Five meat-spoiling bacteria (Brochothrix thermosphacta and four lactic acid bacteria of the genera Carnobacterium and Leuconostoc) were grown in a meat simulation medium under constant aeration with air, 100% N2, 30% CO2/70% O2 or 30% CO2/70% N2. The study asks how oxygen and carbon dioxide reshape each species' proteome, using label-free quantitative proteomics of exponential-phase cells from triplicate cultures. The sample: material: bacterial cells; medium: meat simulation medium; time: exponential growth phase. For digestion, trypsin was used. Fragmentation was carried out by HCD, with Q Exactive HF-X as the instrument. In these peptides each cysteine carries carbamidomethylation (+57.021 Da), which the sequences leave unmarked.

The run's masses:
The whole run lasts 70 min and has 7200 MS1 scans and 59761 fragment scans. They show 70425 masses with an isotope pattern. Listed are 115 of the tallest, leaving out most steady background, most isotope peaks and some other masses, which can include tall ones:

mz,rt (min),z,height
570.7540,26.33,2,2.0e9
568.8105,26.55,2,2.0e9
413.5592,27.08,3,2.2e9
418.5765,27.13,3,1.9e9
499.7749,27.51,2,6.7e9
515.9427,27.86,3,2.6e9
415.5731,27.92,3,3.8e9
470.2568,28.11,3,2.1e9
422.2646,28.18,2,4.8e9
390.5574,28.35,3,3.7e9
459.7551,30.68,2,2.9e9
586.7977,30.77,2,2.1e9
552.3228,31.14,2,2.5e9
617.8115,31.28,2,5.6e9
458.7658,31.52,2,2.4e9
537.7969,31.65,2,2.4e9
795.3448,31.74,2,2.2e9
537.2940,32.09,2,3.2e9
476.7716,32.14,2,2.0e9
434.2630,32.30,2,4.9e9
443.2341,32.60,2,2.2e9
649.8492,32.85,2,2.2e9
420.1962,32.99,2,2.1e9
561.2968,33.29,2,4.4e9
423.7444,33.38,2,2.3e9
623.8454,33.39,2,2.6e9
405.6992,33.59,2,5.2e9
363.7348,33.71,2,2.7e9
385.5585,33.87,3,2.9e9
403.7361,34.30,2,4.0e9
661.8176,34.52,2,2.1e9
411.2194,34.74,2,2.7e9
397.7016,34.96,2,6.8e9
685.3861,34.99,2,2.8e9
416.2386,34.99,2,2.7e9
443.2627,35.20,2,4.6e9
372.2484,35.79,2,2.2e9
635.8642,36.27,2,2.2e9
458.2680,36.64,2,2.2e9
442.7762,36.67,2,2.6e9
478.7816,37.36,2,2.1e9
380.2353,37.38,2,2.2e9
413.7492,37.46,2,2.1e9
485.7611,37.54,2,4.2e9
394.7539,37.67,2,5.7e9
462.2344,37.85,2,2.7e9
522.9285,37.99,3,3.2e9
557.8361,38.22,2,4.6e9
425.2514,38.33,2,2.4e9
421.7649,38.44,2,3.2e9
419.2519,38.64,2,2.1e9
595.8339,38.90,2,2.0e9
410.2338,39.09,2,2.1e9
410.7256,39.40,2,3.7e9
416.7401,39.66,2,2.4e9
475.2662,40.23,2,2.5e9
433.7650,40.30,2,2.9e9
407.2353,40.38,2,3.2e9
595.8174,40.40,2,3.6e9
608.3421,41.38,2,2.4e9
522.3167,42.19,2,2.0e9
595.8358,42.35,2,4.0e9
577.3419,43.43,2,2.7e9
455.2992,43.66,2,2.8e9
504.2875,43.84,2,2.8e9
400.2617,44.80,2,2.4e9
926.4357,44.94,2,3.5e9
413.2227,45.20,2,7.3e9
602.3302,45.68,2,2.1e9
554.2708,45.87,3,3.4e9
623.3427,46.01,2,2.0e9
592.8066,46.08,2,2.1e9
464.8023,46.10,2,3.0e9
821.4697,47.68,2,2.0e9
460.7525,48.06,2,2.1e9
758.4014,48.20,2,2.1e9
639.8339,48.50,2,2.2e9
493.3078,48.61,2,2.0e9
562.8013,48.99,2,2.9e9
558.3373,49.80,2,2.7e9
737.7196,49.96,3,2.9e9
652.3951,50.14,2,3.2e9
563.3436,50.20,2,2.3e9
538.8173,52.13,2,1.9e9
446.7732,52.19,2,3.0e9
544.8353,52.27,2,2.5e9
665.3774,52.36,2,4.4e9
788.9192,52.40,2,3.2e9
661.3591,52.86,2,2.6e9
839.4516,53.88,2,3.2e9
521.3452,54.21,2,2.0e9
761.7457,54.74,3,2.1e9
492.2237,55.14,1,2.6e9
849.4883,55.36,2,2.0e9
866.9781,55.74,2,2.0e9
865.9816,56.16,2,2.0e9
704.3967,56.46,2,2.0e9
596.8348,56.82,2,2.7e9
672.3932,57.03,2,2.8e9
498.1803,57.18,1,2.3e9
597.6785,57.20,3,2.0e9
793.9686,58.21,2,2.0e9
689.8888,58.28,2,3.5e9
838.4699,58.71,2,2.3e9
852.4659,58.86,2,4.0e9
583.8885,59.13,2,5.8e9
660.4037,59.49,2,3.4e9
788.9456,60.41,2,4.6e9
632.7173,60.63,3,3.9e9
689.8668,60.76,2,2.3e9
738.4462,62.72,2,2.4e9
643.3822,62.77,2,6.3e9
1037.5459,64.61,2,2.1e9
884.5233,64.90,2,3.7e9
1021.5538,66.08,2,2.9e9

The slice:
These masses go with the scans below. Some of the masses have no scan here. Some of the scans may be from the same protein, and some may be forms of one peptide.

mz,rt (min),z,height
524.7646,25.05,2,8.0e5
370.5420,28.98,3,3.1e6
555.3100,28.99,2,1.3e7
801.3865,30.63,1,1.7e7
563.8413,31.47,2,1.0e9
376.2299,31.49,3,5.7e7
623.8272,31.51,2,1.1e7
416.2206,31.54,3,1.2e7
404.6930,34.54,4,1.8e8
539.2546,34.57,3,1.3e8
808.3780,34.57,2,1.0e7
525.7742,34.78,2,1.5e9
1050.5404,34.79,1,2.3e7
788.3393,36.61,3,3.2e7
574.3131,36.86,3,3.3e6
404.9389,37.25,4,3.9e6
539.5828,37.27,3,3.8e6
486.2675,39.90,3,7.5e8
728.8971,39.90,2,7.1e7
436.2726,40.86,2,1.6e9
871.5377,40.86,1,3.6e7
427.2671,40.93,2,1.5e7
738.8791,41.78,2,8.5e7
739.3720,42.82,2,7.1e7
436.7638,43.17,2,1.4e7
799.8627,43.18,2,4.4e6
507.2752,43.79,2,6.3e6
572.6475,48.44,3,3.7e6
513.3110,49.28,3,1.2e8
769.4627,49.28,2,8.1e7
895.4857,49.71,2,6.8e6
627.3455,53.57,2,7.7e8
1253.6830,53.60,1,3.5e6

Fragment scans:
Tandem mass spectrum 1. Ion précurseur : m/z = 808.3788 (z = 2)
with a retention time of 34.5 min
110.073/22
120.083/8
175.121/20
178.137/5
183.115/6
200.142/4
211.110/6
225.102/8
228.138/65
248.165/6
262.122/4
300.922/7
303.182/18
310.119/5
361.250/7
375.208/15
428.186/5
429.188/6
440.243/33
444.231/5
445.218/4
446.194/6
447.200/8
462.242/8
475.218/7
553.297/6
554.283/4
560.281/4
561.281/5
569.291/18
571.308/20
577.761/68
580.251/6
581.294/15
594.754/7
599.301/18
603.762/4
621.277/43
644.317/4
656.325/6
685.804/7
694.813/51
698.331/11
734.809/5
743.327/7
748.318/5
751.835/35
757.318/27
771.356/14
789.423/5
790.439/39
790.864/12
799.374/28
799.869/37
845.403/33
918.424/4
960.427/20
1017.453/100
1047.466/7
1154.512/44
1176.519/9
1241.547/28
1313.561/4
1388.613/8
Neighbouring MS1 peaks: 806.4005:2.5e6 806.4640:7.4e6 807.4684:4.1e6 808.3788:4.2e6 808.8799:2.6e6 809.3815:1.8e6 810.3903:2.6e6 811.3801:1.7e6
ID: LNFSHGDFEEHGAR
Confidence: very high, 99%
From: Pyruvate kinase (pyk, A0A1D2LXA8)
Fragment annotation: 110.073 = Imm-H, 120.083 = Imm-F, 175.121 = y1, 200.142 = a2, 211.110 = b2-17, 225.102 = int(SH), 228.138 = b2, 262.122 = int(NF), 303.182 = y3, 310.119 = int(HGD), 375.208 = b3, 440.243 = y4, 444.231 = b4-18, 445.218 = b4-17, 462.242 = b4, 569.291 = y5, 571.308 = a5, 577.761 = y10(2+), 580.251 = b10-17(2+), 581.294 = b5-18, 599.301 = b5, 621.277 = y11(2+), 656.325 = b6, 685.804 = b12(2+), 694.813 = y12(2+), 698.331 = y6, 743.327 = y13-17(2+), 751.835 = y13(2+), 771.356 = b7, 799.374 = precursor-18(2+), 799.869 = precursor-17(2+), 845.403 = y7, 918.424 = b8, 960.427 = y8, 1017.453 = y9, 1047.466 = b9, 1154.512 = y10, 1176.519 = b10, 1241.547 = y11, 1388.613 = y12

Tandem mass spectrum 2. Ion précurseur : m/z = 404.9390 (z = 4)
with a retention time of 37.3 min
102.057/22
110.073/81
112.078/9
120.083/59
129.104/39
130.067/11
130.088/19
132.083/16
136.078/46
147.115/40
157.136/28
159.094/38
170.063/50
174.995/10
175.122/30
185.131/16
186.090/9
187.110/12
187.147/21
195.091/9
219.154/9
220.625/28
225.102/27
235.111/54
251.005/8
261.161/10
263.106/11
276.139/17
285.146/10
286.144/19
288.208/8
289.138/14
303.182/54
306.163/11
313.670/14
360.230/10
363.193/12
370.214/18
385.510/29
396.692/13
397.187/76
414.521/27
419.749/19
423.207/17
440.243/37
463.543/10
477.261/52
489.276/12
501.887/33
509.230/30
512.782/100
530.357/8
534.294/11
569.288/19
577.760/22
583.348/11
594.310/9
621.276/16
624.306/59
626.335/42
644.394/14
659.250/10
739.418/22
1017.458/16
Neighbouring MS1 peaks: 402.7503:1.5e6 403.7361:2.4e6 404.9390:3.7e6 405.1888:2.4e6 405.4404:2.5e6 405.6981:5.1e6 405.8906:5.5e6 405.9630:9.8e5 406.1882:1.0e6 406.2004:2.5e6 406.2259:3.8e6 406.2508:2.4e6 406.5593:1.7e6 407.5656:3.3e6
Against scan 1, this peptide measures about 0.98 Da heavier. Recurring here: scan 1's y1, y3, y4, y5, y9, y10(2+) and y11(2+).
ID: LN(deam)FSHGDFEEHGAR
Confidence: high, 95%
From: Pyruvate kinase (pyk, A0A1D2LXA8)
Fragment annotation: 102.057 = Imm-E, 110.073 = Imm-H, 120.083 = Imm-F, 175.122 = y1, 220.625 = y4(2+), 276.139 = y5-18(2+), 285.146 = y5(2+), 303.182 = y3, 385.510 = y10(3+), 414.521 = y11(3+), 423.207 = y7(2+), 440.243 = y4, 463.543 = y12(3+), 501.887 = y13(3+), 509.230 = y9(2+), 569.288 = y5, 577.760 = y10(2+), 621.276 = y11(2+), 1017.458 = y9

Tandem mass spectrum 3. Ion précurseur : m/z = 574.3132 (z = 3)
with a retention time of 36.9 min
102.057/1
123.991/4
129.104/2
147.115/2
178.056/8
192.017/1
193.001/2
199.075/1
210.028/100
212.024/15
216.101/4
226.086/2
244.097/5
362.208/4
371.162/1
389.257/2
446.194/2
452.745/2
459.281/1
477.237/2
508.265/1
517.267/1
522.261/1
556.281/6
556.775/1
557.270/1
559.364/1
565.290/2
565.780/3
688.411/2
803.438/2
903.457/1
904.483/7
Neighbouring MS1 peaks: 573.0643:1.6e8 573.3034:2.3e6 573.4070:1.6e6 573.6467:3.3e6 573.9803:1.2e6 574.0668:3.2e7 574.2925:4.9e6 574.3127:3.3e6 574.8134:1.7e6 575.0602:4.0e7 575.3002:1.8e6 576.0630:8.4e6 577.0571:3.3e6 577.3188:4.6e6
ID: TKIVCTIGPASESVEK as its M+2 isotope
Confidence: low, 45%
From: Pyruvate kinase (pyk, A0A1D2LXA8), if the peptide is right
Fragment annotation: 147.115 = y1, 903.457 = y9

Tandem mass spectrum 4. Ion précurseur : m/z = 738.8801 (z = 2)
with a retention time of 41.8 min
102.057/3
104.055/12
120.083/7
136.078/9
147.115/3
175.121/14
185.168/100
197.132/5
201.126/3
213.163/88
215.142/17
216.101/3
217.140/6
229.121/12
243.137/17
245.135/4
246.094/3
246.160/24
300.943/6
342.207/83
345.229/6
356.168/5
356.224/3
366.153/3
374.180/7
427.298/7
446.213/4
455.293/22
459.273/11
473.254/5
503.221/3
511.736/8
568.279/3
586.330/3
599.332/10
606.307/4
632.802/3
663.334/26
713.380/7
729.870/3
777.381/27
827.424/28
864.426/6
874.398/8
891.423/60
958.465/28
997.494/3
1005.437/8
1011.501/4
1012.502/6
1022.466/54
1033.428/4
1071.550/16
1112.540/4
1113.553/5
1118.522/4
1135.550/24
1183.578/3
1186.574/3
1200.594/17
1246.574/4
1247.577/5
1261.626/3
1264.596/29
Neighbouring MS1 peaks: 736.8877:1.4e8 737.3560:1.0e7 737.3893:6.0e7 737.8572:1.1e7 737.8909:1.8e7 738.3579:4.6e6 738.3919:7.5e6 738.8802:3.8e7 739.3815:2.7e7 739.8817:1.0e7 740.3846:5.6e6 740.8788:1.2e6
ID: LVELMNNGM(ox)NVAR
Confidence: very high, 99%
From: Pyruvate kinase (pyk, A0A1D2LXA8)
Fragment annotation: 102.057 = Imm-E, 104.055 = Imm-M, 175.121 = y1, 185.168 = a2, 201.126 = int(VE-28), 213.163 = b2, 215.142 = int(EL-28), 217.140 = int(LM-28), 229.121 = int(VE), 243.137 = int(EL), 245.135 = int(LM), 246.094 = int(MN), 246.160 = y2, 342.207 = b3, 345.229 = y3, 356.168 = int(ELM-18), 374.180 = int(ELM), 427.298 = a4, 446.213 = y8(2+), 455.293 = b4, 459.273 = y4, 503.221 = y9-17(2+), 511.736 = y9(2+), 568.279 = y10(2+), 586.330 = b5, 599.332 = y6-64, 606.307 = y5, 632.802 = y11(2+), 663.334 = y6, 713.380 = y7-64, 729.870 = precursor-18(2+), 777.381 = y7, 827.424 = y8-64, 874.398 = y8-17, 891.423 = y8, 958.465 = y9-64, 1005.437 = y9-17, 1022.466 = y9, 1071.550 = y10-64, 1118.522 = y10-17, 1135.550 = y10, 1200.594 = y11-64, 1246.574 = y11-18, 1247.577 = y11-17, 1264.596 = y11

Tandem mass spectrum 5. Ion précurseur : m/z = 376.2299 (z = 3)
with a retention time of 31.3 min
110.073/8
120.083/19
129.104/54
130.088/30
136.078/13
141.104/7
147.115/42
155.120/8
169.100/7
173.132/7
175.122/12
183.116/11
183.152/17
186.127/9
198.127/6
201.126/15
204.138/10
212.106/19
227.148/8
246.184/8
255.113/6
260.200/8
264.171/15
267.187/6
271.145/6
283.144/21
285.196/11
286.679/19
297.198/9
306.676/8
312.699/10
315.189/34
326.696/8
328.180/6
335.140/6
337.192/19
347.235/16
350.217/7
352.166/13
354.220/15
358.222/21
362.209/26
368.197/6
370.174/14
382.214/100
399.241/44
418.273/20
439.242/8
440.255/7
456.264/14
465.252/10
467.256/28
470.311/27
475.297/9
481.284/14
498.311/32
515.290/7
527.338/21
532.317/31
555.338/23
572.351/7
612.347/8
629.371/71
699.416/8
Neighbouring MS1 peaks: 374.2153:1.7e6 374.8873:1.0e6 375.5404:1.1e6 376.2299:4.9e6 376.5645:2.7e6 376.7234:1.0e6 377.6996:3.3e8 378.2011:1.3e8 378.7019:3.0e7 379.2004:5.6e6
ID: KGVNVPNASIK
Confidence: very high, 99%
From: Pyruvate kinase (pyk, A0A1D2LXA8)
Fragment annotation: 129.104 = y1-18, 130.088 = y1-17, 147.115 = y1, 169.100 = b2-17, 186.127 = b2, 201.126 = y4-17(2+), 212.106 = int(PN), 260.200 = y2, 267.187 = b3-18, 271.145 = int(GVN), 283.144 = int(PNA), 285.196 = b3, 306.676 = y6-17(2+), 315.189 = y6(2+), 347.235 = y3, 382.214 = b4-17, 399.241 = b4, 418.273 = y4, 481.284 = b5-17, 498.311 = b5, 515.290 = y5-17, 532.317 = y5, 612.347 = y6-17, 629.371 = y6

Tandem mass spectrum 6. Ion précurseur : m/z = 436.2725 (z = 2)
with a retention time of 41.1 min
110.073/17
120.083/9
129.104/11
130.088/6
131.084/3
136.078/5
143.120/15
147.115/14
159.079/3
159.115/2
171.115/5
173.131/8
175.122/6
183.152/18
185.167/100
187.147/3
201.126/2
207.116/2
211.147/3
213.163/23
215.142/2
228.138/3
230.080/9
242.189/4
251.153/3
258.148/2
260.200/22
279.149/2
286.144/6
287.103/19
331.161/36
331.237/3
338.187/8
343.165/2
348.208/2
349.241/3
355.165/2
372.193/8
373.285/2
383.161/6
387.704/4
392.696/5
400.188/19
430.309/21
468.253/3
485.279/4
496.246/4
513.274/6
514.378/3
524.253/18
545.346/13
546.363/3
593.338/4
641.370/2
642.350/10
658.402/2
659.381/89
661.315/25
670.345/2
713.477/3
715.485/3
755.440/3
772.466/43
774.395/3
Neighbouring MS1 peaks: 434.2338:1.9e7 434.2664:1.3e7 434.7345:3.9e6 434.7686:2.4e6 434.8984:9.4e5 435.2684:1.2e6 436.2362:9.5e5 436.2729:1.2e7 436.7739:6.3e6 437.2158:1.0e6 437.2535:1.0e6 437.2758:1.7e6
ID: VLNDGILK
Confidence: very high, 99%
From: Pyruvate kinase (pyk, A0A1D2LXA8)
Fragment annotation: 129.104 = y1-18, 130.088 = y1-17, 143.120 = int(GI-28), 147.115 = y1, 171.115 = int(GI), 185.167 = a2, 213.163 = b2, 228.138 = int(LN), 230.080 = int(ND), 242.189 = y2-18, 260.200 = y2, 286.144 = int(DGI), 287.103 = int(NDG), 343.165 = int(LND), 373.285 = y3, 400.188 = int(LNDG), 430.309 = y4, 641.370 = y6-18, 642.350 = y6-17, 659.381 = y6, 755.440 = y7-17, 772.466 = y7

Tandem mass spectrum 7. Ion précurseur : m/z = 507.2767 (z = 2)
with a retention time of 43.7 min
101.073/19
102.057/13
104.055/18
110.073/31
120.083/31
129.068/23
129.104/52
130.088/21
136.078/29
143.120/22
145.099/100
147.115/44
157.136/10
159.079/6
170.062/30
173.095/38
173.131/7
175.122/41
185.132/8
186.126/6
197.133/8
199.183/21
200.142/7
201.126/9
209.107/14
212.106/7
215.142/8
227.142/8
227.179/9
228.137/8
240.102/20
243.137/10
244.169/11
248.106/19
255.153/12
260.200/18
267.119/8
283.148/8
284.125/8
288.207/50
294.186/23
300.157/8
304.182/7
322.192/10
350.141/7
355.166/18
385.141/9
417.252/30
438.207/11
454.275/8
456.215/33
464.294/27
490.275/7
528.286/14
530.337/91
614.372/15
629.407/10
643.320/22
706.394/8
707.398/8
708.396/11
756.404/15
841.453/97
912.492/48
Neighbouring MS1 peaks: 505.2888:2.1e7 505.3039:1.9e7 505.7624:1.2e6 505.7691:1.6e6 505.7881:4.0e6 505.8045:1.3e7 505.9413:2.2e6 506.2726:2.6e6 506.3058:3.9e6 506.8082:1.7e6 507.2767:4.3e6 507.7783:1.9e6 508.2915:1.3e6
ID: TAN(-nh3)DVLEIR
Confidence: moderate, 75%
From: Pyruvate kinase (pyk, A0A1D2LXA8), if the peptide is right
Fragment annotation: 102.057 = Imm-E, 145.099 = a2, 173.095 = b2, 175.122 = y1, 288.207 = y2, 385.141 = b4, 417.252 = y3, 530.337 = y4, 629.407 = y5, 841.453 = y7, 912.492 = y8

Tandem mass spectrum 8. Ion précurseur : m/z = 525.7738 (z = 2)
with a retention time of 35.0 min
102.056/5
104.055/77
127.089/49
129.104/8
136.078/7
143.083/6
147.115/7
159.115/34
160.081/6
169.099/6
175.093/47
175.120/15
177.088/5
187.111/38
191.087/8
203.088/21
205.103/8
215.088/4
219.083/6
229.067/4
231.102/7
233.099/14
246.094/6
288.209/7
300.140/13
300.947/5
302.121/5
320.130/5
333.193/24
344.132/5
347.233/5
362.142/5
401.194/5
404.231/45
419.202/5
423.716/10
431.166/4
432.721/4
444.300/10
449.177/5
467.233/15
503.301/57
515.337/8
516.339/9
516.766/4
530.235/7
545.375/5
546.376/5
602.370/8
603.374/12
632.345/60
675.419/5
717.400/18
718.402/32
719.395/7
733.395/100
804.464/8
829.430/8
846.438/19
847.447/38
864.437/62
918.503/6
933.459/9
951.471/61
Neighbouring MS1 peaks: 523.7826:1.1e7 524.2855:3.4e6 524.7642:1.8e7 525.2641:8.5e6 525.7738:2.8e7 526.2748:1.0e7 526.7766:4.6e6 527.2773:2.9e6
ID: VSMTEVAGTR
Confidence: very high, 99%
From: Pyruvate kinase (pyk, A0A1D2LXA8)
Fragment annotation: 102.056 = Imm-E, 104.055 = Imm-M, 159.115 = a2, 169.099 = b2-18, 175.120 = y1, 187.111 = b2, 191.087 = int(SM-28), 205.103 = int(MT-28), 215.088 = int(MT-18), 219.083 = int(SM), 231.102 = int(TE), 233.099 = int(MT), 300.140 = b3-18, 302.121 = int(SMT-18), 320.130 = int(SMT), 333.193 = y3, 344.132 = int(MTE-18), 362.142 = int(MTE), 401.194 = b4-18, 404.231 = y4, 419.202 = b4, 423.716 = y8-18(2+), 432.721 = y8(2+), 449.177 = int(SMTE), 467.233 = y9-18(2+), 503.301 = y5, 516.766 = precursor-18(2+), 530.235 = b5-18, 632.345 = y6, 733.395 = y7, 864.437 = y8, 933.459 = y9-18, 951.471 = y9

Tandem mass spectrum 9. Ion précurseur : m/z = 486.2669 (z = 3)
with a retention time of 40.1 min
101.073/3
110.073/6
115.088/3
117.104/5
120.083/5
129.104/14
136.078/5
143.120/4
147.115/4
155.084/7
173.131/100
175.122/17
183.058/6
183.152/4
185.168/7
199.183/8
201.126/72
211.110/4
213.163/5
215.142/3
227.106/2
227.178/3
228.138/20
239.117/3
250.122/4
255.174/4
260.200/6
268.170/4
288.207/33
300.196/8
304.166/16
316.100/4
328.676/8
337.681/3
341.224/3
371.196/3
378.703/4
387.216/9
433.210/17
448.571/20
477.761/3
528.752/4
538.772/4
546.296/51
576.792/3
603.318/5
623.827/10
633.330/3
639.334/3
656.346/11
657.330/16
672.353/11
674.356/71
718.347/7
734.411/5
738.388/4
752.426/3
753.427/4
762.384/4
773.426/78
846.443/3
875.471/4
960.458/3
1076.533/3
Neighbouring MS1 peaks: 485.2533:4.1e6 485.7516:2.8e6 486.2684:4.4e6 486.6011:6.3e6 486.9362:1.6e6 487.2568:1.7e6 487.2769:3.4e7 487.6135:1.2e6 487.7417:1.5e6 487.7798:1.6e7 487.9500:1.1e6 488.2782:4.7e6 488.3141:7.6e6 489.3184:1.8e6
ID: LPGITEKDAEDIR
Confidence: high, 90%
From: Pyruvate kinase (pyk, A0A1D2LXA8)
Fragment annotation: 175.122 = y1, 183.152 = a2, 268.170 = b3, 288.207 = y2, 448.571 = y12(3+), 538.772 = y9(2+), 603.318 = y5, 623.827 = y11(2+), 633.330 = b12-17(2+), 672.353 = y12(2+), 718.347 = y6, 846.443 = y7, 1076.533 = y9

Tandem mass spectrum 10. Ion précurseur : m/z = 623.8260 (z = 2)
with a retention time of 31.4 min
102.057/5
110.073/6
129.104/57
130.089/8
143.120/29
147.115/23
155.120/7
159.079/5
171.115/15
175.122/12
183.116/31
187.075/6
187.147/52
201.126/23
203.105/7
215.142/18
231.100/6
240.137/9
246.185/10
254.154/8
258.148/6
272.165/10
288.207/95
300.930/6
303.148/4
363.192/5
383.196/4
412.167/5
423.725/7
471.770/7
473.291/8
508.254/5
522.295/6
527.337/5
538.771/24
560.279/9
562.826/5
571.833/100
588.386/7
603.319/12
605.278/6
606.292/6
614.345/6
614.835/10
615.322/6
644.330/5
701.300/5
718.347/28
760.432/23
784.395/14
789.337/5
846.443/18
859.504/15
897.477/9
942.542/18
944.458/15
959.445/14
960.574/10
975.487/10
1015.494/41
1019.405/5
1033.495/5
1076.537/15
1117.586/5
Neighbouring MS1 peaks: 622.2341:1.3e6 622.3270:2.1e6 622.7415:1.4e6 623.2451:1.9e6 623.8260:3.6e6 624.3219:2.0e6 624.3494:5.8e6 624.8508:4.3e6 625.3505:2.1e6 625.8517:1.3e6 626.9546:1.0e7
Compared with scan 9, this peptide measures about 210.14 Da lighter. Shared peaks include scan 9's y1, y2, y5, y6, y7, y9 and y9(2+).
ID: GITEKDAEDIR
Confidence: very high, 99%
From: Pyruvate kinase (pyk, A0A1D2LXA8)
Fragment annotation: 102.057 = Imm-E, 143.120 = a2, 171.115 = b2, 175.122 = y1, 254.154 = b3-18, 272.165 = b3, 288.207 = y2, 383.196 = b4-18, 423.725 = y7(2+), 538.771 = y9(2+), 603.319 = y5, 644.330 = b6, 718.347 = y6, 846.443 = y7, 959.445 = b9, 975.487 = y8, 1076.537 = y9

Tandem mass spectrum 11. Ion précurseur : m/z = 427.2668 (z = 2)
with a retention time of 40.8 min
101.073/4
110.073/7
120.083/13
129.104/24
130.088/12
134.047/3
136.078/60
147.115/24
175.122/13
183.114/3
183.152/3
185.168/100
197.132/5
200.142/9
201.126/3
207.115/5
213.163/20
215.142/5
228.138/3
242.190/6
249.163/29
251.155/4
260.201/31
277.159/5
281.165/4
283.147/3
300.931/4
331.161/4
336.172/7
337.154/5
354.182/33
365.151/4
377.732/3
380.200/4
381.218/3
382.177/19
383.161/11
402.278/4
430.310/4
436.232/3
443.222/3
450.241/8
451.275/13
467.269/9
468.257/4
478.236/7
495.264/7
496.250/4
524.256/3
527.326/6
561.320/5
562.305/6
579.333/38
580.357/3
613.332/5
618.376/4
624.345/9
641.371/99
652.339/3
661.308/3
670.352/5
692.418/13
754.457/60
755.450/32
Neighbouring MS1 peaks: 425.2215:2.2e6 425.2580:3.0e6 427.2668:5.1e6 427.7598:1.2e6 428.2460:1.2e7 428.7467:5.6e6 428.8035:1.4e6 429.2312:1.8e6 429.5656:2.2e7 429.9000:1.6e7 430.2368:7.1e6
Against scan 6, this peptide measures about 18.01 Da lighter. Shared peaks include scan 6's b2, y1, y2 and y4. Moved by the same mass: that scan's y6 to 641.371, y7 to 754.457.
ID: VLND(-h2o)GILK
Confidence: high, 90%
From: Pyruvate kinase (pyk, A0A1D2LXA8)
Fragment annotation: 129.104 = y1-18, 130.088 = y1-17, 147.115 = y1, 185.168 = a2, 200.142 = int(LN-28), 213.163 = b2, 228.138 = int(LN), 242.190 = y2-18, 260.201 = y2, 377.732 = y7(2+), 381.218 = int(D(-h2o)GIL), 382.177 = int(LND(-h2o)G), 430.310 = y4, 527.326 = y5, 624.345 = y6-17, 641.371 = y6, 754.457 = y7

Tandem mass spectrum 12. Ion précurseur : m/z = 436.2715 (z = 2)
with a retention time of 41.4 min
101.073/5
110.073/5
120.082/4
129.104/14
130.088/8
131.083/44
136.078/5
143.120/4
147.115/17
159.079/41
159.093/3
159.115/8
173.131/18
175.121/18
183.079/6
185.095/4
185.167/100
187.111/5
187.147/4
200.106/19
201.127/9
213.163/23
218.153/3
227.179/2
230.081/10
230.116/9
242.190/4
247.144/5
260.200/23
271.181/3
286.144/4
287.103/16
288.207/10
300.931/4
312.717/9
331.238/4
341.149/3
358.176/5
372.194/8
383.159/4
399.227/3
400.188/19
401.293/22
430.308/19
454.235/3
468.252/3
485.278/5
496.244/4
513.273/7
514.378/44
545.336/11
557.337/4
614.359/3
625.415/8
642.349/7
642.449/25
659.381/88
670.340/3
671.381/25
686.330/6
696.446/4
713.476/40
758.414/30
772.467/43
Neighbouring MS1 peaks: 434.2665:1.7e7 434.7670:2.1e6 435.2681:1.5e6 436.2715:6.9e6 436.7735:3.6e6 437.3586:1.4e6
The same precursor as scan 6 and at about the same time. The peaks in common include that scan's b2, y1, y2, y4, y6 and y7.
ID: VLNDGILK
Confidence: very high, 99%
From: Pyruvate kinase (pyk, A0A1D2LXA8)
Fragment annotation: 129.104 = y1-18, 130.088 = y1-17, 147.115 = y1, 185.167 = a2, 213.163 = b2, 242.190 = y2-18, 260.200 = y2, 286.144 = int(DGI), 287.103 = int(NDG), 399.227 = int(DGIL), 400.188 = int(LNDG), 430.308 = y4, 545.336 = y5, 642.349 = y6-17, 659.381 = y6, 772.467 = y7
Probably co-isolated: SAAQIILR [z=2] - 159.079 = b2, 175.121 = y1, 230.116 = b3, 288.207 = y2, 358.176 = b4, 401.293 = y3, 514.378 = y4, 713.476 = y6

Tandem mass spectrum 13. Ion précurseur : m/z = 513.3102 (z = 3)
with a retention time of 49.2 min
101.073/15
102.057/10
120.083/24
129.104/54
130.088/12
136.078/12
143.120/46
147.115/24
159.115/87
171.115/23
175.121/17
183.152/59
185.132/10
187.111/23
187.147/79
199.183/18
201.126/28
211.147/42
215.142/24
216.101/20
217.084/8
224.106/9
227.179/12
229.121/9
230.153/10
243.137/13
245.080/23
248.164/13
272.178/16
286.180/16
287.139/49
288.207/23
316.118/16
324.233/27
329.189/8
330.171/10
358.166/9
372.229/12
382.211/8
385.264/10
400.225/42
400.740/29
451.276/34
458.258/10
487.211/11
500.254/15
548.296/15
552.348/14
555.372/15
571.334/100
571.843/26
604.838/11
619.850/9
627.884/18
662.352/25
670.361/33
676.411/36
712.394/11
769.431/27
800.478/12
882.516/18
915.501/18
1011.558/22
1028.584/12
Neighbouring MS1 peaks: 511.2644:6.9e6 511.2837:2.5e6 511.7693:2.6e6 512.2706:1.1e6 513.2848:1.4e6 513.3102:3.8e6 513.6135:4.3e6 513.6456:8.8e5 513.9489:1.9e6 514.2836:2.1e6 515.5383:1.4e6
ID: SVPILLDTKGPEIR
Confidence: very high, 99%
From: Pyruvate kinase (pyk, A0A1D2LXA8)
Fragment annotation: 102.057 = Imm-E, 159.115 = a2, 175.121 = y1, 187.111 = b2, 288.207 = y2, 324.233 = int(PIL), 330.171 = int(LDT), 400.225 = y3-17, 400.740 = y7(2+), 451.276 = y12(3+), 458.258 = y8(2+), 552.348 = int(PILLD), 571.334 = y10(2+), 627.884 = y11(2+), 676.411 = y12(2+), 800.478 = y7, 915.501 = y8, 1011.558 = y9-17, 1028.584 = y9
Probably co-isolated: VADEIEIVGIHDTK [z=3] - 147.115 = y1, 171.115 = b2, 248.164 = y2, 500.254 = y4, 670.361 = y6, 769.431 = y7, 882.516 = y8

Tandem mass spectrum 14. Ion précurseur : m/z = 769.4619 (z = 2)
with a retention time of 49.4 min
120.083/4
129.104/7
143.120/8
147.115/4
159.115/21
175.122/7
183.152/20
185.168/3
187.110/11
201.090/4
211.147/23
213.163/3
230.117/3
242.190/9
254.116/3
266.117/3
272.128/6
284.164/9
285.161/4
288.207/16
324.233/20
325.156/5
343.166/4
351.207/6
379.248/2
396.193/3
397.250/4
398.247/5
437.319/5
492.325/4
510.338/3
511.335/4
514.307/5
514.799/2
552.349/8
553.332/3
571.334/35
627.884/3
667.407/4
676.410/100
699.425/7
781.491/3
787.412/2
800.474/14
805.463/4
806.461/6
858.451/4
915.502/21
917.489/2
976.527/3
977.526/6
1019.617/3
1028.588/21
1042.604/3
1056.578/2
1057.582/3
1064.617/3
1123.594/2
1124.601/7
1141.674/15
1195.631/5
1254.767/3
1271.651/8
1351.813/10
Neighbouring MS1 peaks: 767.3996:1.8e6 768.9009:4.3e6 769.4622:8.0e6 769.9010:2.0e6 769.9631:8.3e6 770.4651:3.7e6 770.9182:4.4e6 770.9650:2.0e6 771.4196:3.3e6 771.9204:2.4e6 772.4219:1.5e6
The same neutral mass as scan 13, in a different charge state and at about the same time. Recurring here: scan 13's b2, y1, y2, y7, y8, y9, y11(2+) and y12(2+).
ID: SVPILLDTKGPEIR
Confidence: very high, 99%
From: Pyruvate kinase (pyk, A0A1D2LXA8)
Fragment annotation: 159.115 = a2, 175.122 = y1, 183.152 = int(PI-28), 187.110 = b2, 211.147 = int(PI), 284.164 = b3, 288.207 = y2, 324.233 = int(PIL), 397.250 = b4, 437.319 = int(PILL), 492.325 = b5-18, 510.338 = b5, 514.307 = y4, 514.799 = y9(2+), 552.349 = int(PILLD), 571.334 = y5, 627.884 = y11(2+), 667.407 = y12-18(2+), 676.410 = y12(2+), 699.425 = y6, 800.474 = y7, 915.502 = y8, 1028.588 = y9, 1141.674 = y10, 1254.767 = y11, 1351.813 = y12

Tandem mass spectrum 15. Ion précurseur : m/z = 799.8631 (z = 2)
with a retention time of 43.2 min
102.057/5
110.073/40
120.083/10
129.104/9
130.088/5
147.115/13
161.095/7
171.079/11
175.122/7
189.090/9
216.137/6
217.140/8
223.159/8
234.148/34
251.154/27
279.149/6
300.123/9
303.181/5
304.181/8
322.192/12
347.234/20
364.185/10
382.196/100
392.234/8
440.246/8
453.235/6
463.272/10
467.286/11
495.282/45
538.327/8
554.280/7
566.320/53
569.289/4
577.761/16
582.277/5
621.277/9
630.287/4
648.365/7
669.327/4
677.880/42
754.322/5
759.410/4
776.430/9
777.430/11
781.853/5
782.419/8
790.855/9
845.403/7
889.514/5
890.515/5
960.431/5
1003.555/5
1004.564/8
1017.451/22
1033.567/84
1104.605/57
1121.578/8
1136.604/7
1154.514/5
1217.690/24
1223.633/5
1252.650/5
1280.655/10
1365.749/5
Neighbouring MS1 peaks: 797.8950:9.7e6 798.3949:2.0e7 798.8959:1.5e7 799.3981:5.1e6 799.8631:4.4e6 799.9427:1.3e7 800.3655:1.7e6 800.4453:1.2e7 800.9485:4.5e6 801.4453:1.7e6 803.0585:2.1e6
Compared with scan 1, the neutral mass is about 17.03 Da lighter. Shared peaks include that scan's y4, y5, y7, y8, y9, y10, y10(2+) and y11(2+). Shifted by that mass: that scan's b5 to 582.277, b7 to 754.322.
ID: LN(-nh3)FSHGDFEEHGAR
Confidence: moderate, 70%
From: Pyruvate kinase (pyk, A0A1D2LXA8), if the peptide is right
Fragment annotation: 102.057 = Imm-E, 110.073 = Imm-H, 120.083 = Imm-F, 175.122 = y1, 303.181 = y3, 440.246 = y4, 554.280 = a5, 569.289 = y5, 577.761 = y10(2+), 582.277 = b5, 621.277 = y11(2+), 754.322 = b7, 790.855 = precursor-18(2+), 845.403 = y7, 960.431 = y8, 1017.451 = y9, 1154.514 = y10

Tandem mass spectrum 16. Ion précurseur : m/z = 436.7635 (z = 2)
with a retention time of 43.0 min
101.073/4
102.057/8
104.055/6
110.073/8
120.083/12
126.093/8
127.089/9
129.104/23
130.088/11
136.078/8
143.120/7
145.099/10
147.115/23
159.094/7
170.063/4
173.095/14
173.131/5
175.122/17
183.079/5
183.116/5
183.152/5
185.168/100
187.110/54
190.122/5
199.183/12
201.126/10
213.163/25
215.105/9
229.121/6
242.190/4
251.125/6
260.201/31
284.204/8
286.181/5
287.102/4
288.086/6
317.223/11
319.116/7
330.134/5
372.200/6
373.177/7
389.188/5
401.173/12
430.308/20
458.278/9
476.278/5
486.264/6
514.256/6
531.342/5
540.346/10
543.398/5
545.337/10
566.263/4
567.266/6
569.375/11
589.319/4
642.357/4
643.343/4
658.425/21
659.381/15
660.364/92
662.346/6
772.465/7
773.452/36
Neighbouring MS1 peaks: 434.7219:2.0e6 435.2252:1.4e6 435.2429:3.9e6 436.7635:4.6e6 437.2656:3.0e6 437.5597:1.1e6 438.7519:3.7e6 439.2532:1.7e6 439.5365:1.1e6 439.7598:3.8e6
Against scan 6, this peptide measures about 0.98 Da heavier. The peaks in common include scan 6's b2, y1, y2 and y4. Moved by the same mass: scan 6's y6 to 660.364, y7 to 773.452.
ID: VLN(deam)DGILK
Confidence: very high, 99%
From: Pyruvate kinase (pyk, A0A1D2LXA8)
Fragment annotation: 129.104 = y1-18, 130.088 = y1-17, 147.115 = y1, 185.168 = a2, 201.126 = int(LN(deam)-28), 213.163 = b2, 229.121 = int(LN(deam)), 242.190 = y2-18, 260.201 = y2, 288.086 = int(N(deam)DG), 401.173 = int(LN(deam)DG), 430.308 = y4, 545.337 = y5, 642.357 = y6-18, 643.343 = y6-17, 660.364 = y6, 773.452 = y7

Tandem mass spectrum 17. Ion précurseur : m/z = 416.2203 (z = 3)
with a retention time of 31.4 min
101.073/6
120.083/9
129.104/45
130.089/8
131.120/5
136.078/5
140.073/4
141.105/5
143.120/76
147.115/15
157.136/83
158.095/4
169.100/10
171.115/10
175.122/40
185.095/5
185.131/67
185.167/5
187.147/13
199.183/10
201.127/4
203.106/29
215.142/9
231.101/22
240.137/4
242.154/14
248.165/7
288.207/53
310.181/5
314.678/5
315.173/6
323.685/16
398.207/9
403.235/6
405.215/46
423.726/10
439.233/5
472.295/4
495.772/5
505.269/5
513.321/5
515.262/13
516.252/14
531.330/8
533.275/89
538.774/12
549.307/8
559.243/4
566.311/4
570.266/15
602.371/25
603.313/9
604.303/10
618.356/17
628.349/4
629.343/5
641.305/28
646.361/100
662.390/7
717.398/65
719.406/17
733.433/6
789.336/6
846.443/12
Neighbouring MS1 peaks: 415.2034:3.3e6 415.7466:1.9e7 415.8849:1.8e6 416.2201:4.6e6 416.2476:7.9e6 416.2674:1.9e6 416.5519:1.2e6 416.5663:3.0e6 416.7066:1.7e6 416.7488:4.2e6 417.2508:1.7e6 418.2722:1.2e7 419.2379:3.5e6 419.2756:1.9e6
Same neutral mass as scan 10, in a different charge state and at about the same time. Recurring here: that scan's b2, y1, y2, y5, y7, y7(2+) and y9(2+).
ID: GITEKDAEDIR
Confidence: very high, 99%
From: Pyruvate kinase (pyk, A0A1D2LXA8)
Fragment annotation: 143.120 = a2, 158.095 = y1-17, 171.115 = b2, 175.122 = y1, 288.207 = y2, 403.235 = y3, 423.726 = y7(2+), 538.774 = y9(2+), 603.313 = y5, 846.443 = y7

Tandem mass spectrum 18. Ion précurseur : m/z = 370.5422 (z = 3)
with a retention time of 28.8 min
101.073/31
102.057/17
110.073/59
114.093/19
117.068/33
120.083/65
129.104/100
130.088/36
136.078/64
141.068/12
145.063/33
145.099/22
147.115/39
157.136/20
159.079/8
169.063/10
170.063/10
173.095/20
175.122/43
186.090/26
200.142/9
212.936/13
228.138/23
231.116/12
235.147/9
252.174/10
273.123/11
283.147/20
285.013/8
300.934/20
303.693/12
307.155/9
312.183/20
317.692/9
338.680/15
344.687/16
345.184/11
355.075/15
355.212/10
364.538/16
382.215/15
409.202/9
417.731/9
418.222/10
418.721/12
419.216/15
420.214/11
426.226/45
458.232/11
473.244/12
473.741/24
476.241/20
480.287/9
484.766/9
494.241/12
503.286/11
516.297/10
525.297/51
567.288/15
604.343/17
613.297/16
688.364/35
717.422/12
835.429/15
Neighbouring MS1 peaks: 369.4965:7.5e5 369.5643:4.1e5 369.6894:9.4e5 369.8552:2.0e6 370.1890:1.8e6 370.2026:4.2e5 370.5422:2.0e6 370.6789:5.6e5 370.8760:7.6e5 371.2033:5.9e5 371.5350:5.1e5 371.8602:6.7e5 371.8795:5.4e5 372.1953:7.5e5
ID: (fo)-IKNIHEAEK
Confidence: high, 85%
From: Pyruvate kinase (pyk, A0A1D2LXA8)
Fragment annotation: 102.057 = Imm-E, 110.073 = Imm-H, 114.093 = a1, 129.104 = y1-18, 130.088 = y1-17, 147.115 = y1, 252.174 = b2-18, 307.155 = y5(2+), 317.692 = b5(2+), 364.538 = precursor-18(3+), 382.215 = b6(2+), 417.731 = b7(2+), 458.232 = y4-18, 473.244 = b8-18(2+), 473.741 = b8-17(2+), 476.241 = y4, 480.287 = b4-17, 484.766 = y8(2+), 494.241 = int(NIHE), 613.297 = y5

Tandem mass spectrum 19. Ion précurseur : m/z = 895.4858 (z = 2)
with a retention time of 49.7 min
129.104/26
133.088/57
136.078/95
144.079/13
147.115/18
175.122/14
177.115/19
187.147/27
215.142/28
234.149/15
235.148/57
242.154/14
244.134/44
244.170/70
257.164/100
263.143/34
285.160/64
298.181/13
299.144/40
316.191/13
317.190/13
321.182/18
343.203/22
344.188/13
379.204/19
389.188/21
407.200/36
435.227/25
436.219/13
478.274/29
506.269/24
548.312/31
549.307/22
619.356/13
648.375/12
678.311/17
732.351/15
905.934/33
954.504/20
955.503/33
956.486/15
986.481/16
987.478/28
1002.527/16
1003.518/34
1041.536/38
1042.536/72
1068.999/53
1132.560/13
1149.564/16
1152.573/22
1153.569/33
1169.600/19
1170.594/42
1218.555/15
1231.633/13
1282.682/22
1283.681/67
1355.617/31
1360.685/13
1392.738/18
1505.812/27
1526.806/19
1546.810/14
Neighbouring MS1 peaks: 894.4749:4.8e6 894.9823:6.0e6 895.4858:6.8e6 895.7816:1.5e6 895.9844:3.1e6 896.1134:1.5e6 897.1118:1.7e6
ID: no peptide assigned

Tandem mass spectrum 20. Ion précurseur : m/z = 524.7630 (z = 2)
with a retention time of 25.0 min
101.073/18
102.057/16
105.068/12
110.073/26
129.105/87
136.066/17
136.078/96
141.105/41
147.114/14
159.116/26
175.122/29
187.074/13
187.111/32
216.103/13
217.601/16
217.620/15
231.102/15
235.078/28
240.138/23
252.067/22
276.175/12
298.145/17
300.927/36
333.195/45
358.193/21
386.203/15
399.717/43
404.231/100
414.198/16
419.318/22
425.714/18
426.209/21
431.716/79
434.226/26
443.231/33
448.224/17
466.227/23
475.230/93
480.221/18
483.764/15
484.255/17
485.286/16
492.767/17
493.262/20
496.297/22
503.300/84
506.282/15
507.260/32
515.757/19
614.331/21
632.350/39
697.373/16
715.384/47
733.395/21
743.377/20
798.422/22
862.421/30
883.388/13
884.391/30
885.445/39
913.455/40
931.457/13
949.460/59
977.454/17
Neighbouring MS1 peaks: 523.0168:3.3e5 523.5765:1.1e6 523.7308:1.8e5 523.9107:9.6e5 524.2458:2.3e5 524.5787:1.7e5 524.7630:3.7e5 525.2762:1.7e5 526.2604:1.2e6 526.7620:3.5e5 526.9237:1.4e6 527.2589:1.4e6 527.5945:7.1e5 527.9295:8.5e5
Relative to scan 8, this peptide measures about 2.02 Da lighter. Shared peaks include that scan's b2, y1, y3, y4, y5 and y6. Moved by the same mass, divided by the ion's charge: that scan's y8 to 862.421, y8(2+) to 431.716, y9 to 949.460.
ID: VSM(ox)T(-h2o)EVAGTR
Confidence: moderate, 75%
Alternative assignments: VSM(ox)TE(-h2o)VAGTR, very low, 15%
The peaks do not settle the modification site.
From: Pyruvate kinase (pyk, A0A1D2LXA8)
Fragment annotation for the first candidate: 102.057 = Imm-E, 159.116 = a2, 175.122 = y1, 187.111 = b2, 276.175 = y2, 333.195 = y3, 358.193 = y7(2+), 399.717 = y8-64(2+), 404.231 = y4, 431.716 = y8(2+), 443.231 = y9-64(2+), 466.227 = y9-18(2+), 475.230 = y9(2+), 485.286 = y5-18, 492.767 = precursor-64(2+), 503.300 = y5, 515.757 = precursor-18(2+), 614.331 = y6-18, 632.350 = y6, 697.373 = y7-18, 715.384 = y7, 798.422 = y8-64, 862.421 = y8, 949.460 = y9

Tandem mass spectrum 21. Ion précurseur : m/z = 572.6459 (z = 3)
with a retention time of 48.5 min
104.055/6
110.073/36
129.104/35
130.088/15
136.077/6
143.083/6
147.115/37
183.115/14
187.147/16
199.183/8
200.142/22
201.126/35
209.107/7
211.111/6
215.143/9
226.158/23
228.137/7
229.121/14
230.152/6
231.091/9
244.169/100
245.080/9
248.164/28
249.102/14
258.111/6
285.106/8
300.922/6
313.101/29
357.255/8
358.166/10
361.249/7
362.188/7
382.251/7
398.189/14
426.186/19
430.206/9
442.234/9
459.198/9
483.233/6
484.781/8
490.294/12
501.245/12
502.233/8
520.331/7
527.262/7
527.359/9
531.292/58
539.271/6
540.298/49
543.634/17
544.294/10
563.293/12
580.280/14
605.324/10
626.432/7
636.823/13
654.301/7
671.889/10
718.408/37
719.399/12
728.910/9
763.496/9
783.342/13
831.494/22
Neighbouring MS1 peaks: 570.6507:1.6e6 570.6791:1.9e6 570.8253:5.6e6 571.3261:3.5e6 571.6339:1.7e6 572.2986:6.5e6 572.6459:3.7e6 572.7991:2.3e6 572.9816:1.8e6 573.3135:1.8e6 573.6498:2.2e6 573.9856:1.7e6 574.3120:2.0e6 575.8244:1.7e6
ID: NILDEEN(-nh3)AAHVGIIPK
Confidence: very low, 30%
From: Pyruvate kinase (pyk, A0A1D2LXA8), if the peptide is right
Fragment annotation: 110.073 = Imm-H, 129.104 = y1-18, 130.088 = y1-17, 147.115 = y1, 200.142 = a2, 211.111 = b2-17, 226.158 = y2-18, 228.137 = b2, 244.169 = y2, 357.255 = y3, 358.166 = int(LDE), 382.251 = y7(2+), 527.359 = y5, 626.432 = y6, 763.496 = y7

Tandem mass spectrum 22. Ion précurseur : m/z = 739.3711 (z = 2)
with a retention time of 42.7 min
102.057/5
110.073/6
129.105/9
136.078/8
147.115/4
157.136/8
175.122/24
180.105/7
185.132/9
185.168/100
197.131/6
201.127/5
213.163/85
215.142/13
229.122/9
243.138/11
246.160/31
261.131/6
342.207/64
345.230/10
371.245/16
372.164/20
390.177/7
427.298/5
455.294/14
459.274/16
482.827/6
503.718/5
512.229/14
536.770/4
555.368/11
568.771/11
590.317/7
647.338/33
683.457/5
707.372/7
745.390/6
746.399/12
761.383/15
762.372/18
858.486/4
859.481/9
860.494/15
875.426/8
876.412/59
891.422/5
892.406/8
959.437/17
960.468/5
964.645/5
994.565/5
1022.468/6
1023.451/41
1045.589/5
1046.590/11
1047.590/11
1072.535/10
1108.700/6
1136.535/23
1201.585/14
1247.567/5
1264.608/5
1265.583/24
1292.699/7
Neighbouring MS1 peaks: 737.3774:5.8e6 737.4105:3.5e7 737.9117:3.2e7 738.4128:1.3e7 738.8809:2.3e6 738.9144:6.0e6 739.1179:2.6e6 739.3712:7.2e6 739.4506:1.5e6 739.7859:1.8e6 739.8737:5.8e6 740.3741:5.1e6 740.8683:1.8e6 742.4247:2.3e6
Compared with scan 4, this peptide measures about 0.98 Da heavier. The peaks in common include that scan's b2, b3, b4, y1, y2, y3 and y4. Moved by the same mass, divided by the ion's charge: scan 4's y9 to 1023.451, y9(2+) to 512.229, y10 to 1136.535, y10(2+) to 568.771, y11 to 1265.583.
ID: LVELM(ox)NN(deam)GMNVAR
Confidence: moderate, 70%
Alternative assignments: LVELM(ox)N(deam)NGMNVAR, very low, 25%
The peaks do not settle the modification site.
From: Pyruvate kinase (pyk, A0A1D2LXA8)
Fragment annotation for the first candidate: 102.057 = Imm-E, 175.122 = y1, 185.168 = a2, 201.127 = int(VE-28), 213.163 = b2, 215.142 = int(EL-28), 229.122 = int(VE), 243.138 = int(EL), 246.160 = y2, 261.131 = int(LM(ox)), 342.207 = b3, 345.230 = y3, 372.164 = int(ELM(ox)-18), 390.177 = int(ELM(ox)), 427.298 = a4, 455.294 = b4, 459.274 = y4, 503.718 = y9-17(2+), 512.229 = y9(2+), 536.770 = y10-64(2+), 568.771 = y10(2+), 590.317 = y5, 647.338 = y6, 707.372 = precursor-64(2+), 762.372 = y7, 876.412 = y8, 1023.451 = y9, 1072.535 = y10-64, 1136.535 = y10, 1201.585 = y11-64, 1247.567 = y11-18, 1265.583 = y11

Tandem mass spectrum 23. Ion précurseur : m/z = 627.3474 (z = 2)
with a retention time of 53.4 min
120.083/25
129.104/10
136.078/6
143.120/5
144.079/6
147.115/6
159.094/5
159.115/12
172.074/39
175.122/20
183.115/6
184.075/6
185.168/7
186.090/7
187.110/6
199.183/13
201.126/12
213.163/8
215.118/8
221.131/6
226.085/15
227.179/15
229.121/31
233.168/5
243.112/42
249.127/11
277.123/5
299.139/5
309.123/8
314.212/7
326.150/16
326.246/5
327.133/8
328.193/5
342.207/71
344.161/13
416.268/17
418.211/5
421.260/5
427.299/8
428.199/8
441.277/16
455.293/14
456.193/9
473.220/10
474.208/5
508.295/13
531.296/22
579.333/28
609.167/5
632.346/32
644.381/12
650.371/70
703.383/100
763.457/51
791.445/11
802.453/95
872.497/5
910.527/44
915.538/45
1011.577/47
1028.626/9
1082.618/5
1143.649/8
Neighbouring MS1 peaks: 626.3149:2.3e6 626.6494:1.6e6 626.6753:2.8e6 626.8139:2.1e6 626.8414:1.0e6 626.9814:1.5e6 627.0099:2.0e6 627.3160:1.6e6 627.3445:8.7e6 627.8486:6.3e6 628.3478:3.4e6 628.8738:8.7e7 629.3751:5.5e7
ID: NGATFIAASFVR
Confidence: very high, 99%
From: Pyruvate kinase (pyk, A0A1D2LXA8)
Fragment annotation: 120.083 = Imm-F, 144.079 = a2, 172.074 = b2, 175.122 = y1, 215.118 = a3, 221.131 = int(TF-28), 226.085 = b3-17, 243.112 = b3, 249.127 = int(TF), 326.150 = b4-18, 327.133 = b4-17, 344.161 = b4, 421.260 = y3, 473.220 = b5-18, 474.208 = b5-17, 508.295 = y4, 579.333 = y5, 650.371 = y6, 763.457 = y7, 910.527 = y8, 1011.577 = y9, 1082.618 = y10

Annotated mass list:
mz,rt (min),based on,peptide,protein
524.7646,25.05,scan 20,VSM(ox)T(-h2o)EVAGTR (site uncertain),pyk
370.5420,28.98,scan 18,(fo)-IKNIHEAEK,pyk
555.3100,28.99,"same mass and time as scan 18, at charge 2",(fo)-IKNIHEAEK,pyk
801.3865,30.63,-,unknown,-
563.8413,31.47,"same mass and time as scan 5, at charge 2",KGVNVPNASIK,pyk
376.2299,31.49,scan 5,KGVNVPNASIK,pyk
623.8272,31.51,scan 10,GITEKDAEDIR,pyk
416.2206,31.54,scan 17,GITEKDAEDIR,pyk
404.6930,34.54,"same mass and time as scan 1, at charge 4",LNFSHGDFEEHGAR,pyk
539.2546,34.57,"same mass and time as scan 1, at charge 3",LNFSHGDFEEHGAR,pyk
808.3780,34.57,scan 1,LNFSHGDFEEHGAR,pyk
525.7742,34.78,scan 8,VSMTEVAGTR,pyk
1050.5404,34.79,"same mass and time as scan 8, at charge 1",VSMTEVAGTR,pyk
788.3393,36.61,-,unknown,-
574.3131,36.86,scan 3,TKIVCTIGPASESVEK as its M+2 isotope (only a guess),"pyk, if the peptide is right"
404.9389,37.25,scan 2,LN(deam)FSHGDFEEHGAR,pyk
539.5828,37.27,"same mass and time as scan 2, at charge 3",LN(deam)FSHGDFEEHGAR,pyk
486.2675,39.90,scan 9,LPGITEKDAEDIR,pyk
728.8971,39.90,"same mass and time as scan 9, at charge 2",LPGITEKDAEDIR,pyk
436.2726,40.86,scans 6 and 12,VLNDGILK,pyk
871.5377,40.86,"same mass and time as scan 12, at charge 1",VLNDGILK,pyk
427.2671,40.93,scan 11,VLND(-h2o)GILK,pyk
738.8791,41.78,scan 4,LVELMNNGM(ox)NVAR,pyk
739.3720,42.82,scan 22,LVELM(ox)NN(deam)GMNVAR (site uncertain),pyk
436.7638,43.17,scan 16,VLN(deam)DGILK,pyk
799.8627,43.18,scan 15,LN(-nh3)FSHGDFEEHGAR (uncertain),"pyk, if the peptide is right"
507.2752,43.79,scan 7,TAN(-nh3)DVLEIR (uncertain),"pyk, if the peptide is right"
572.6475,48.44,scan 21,NILDEEN(-nh3)AAHVGIIPK (only a guess),"pyk, if the peptide is right"
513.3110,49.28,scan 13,SVPILLDTKGPEIR,pyk
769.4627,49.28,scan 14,SVPILLDTKGPEIR,pyk
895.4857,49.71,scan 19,unknown,-
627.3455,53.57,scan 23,NGATFIAASFVR,pyk
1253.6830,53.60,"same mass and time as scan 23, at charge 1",NGATFIAASFVR,pyk

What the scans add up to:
- Scans 1, 2, 4, 5, 6, 8, 9, 10, 11, 12, 13, 14, 16, 17, 18, 20, 22 and 23: 10 peptides of Pyruvate kinase (pyk, A0A1D2LXA8). These scans cover residues 20-55, 60-73, 93-102, 147-154, 157-180 and 185-196 of its 474 residues. Scans 3, 7, 15 and 21 may belong here too.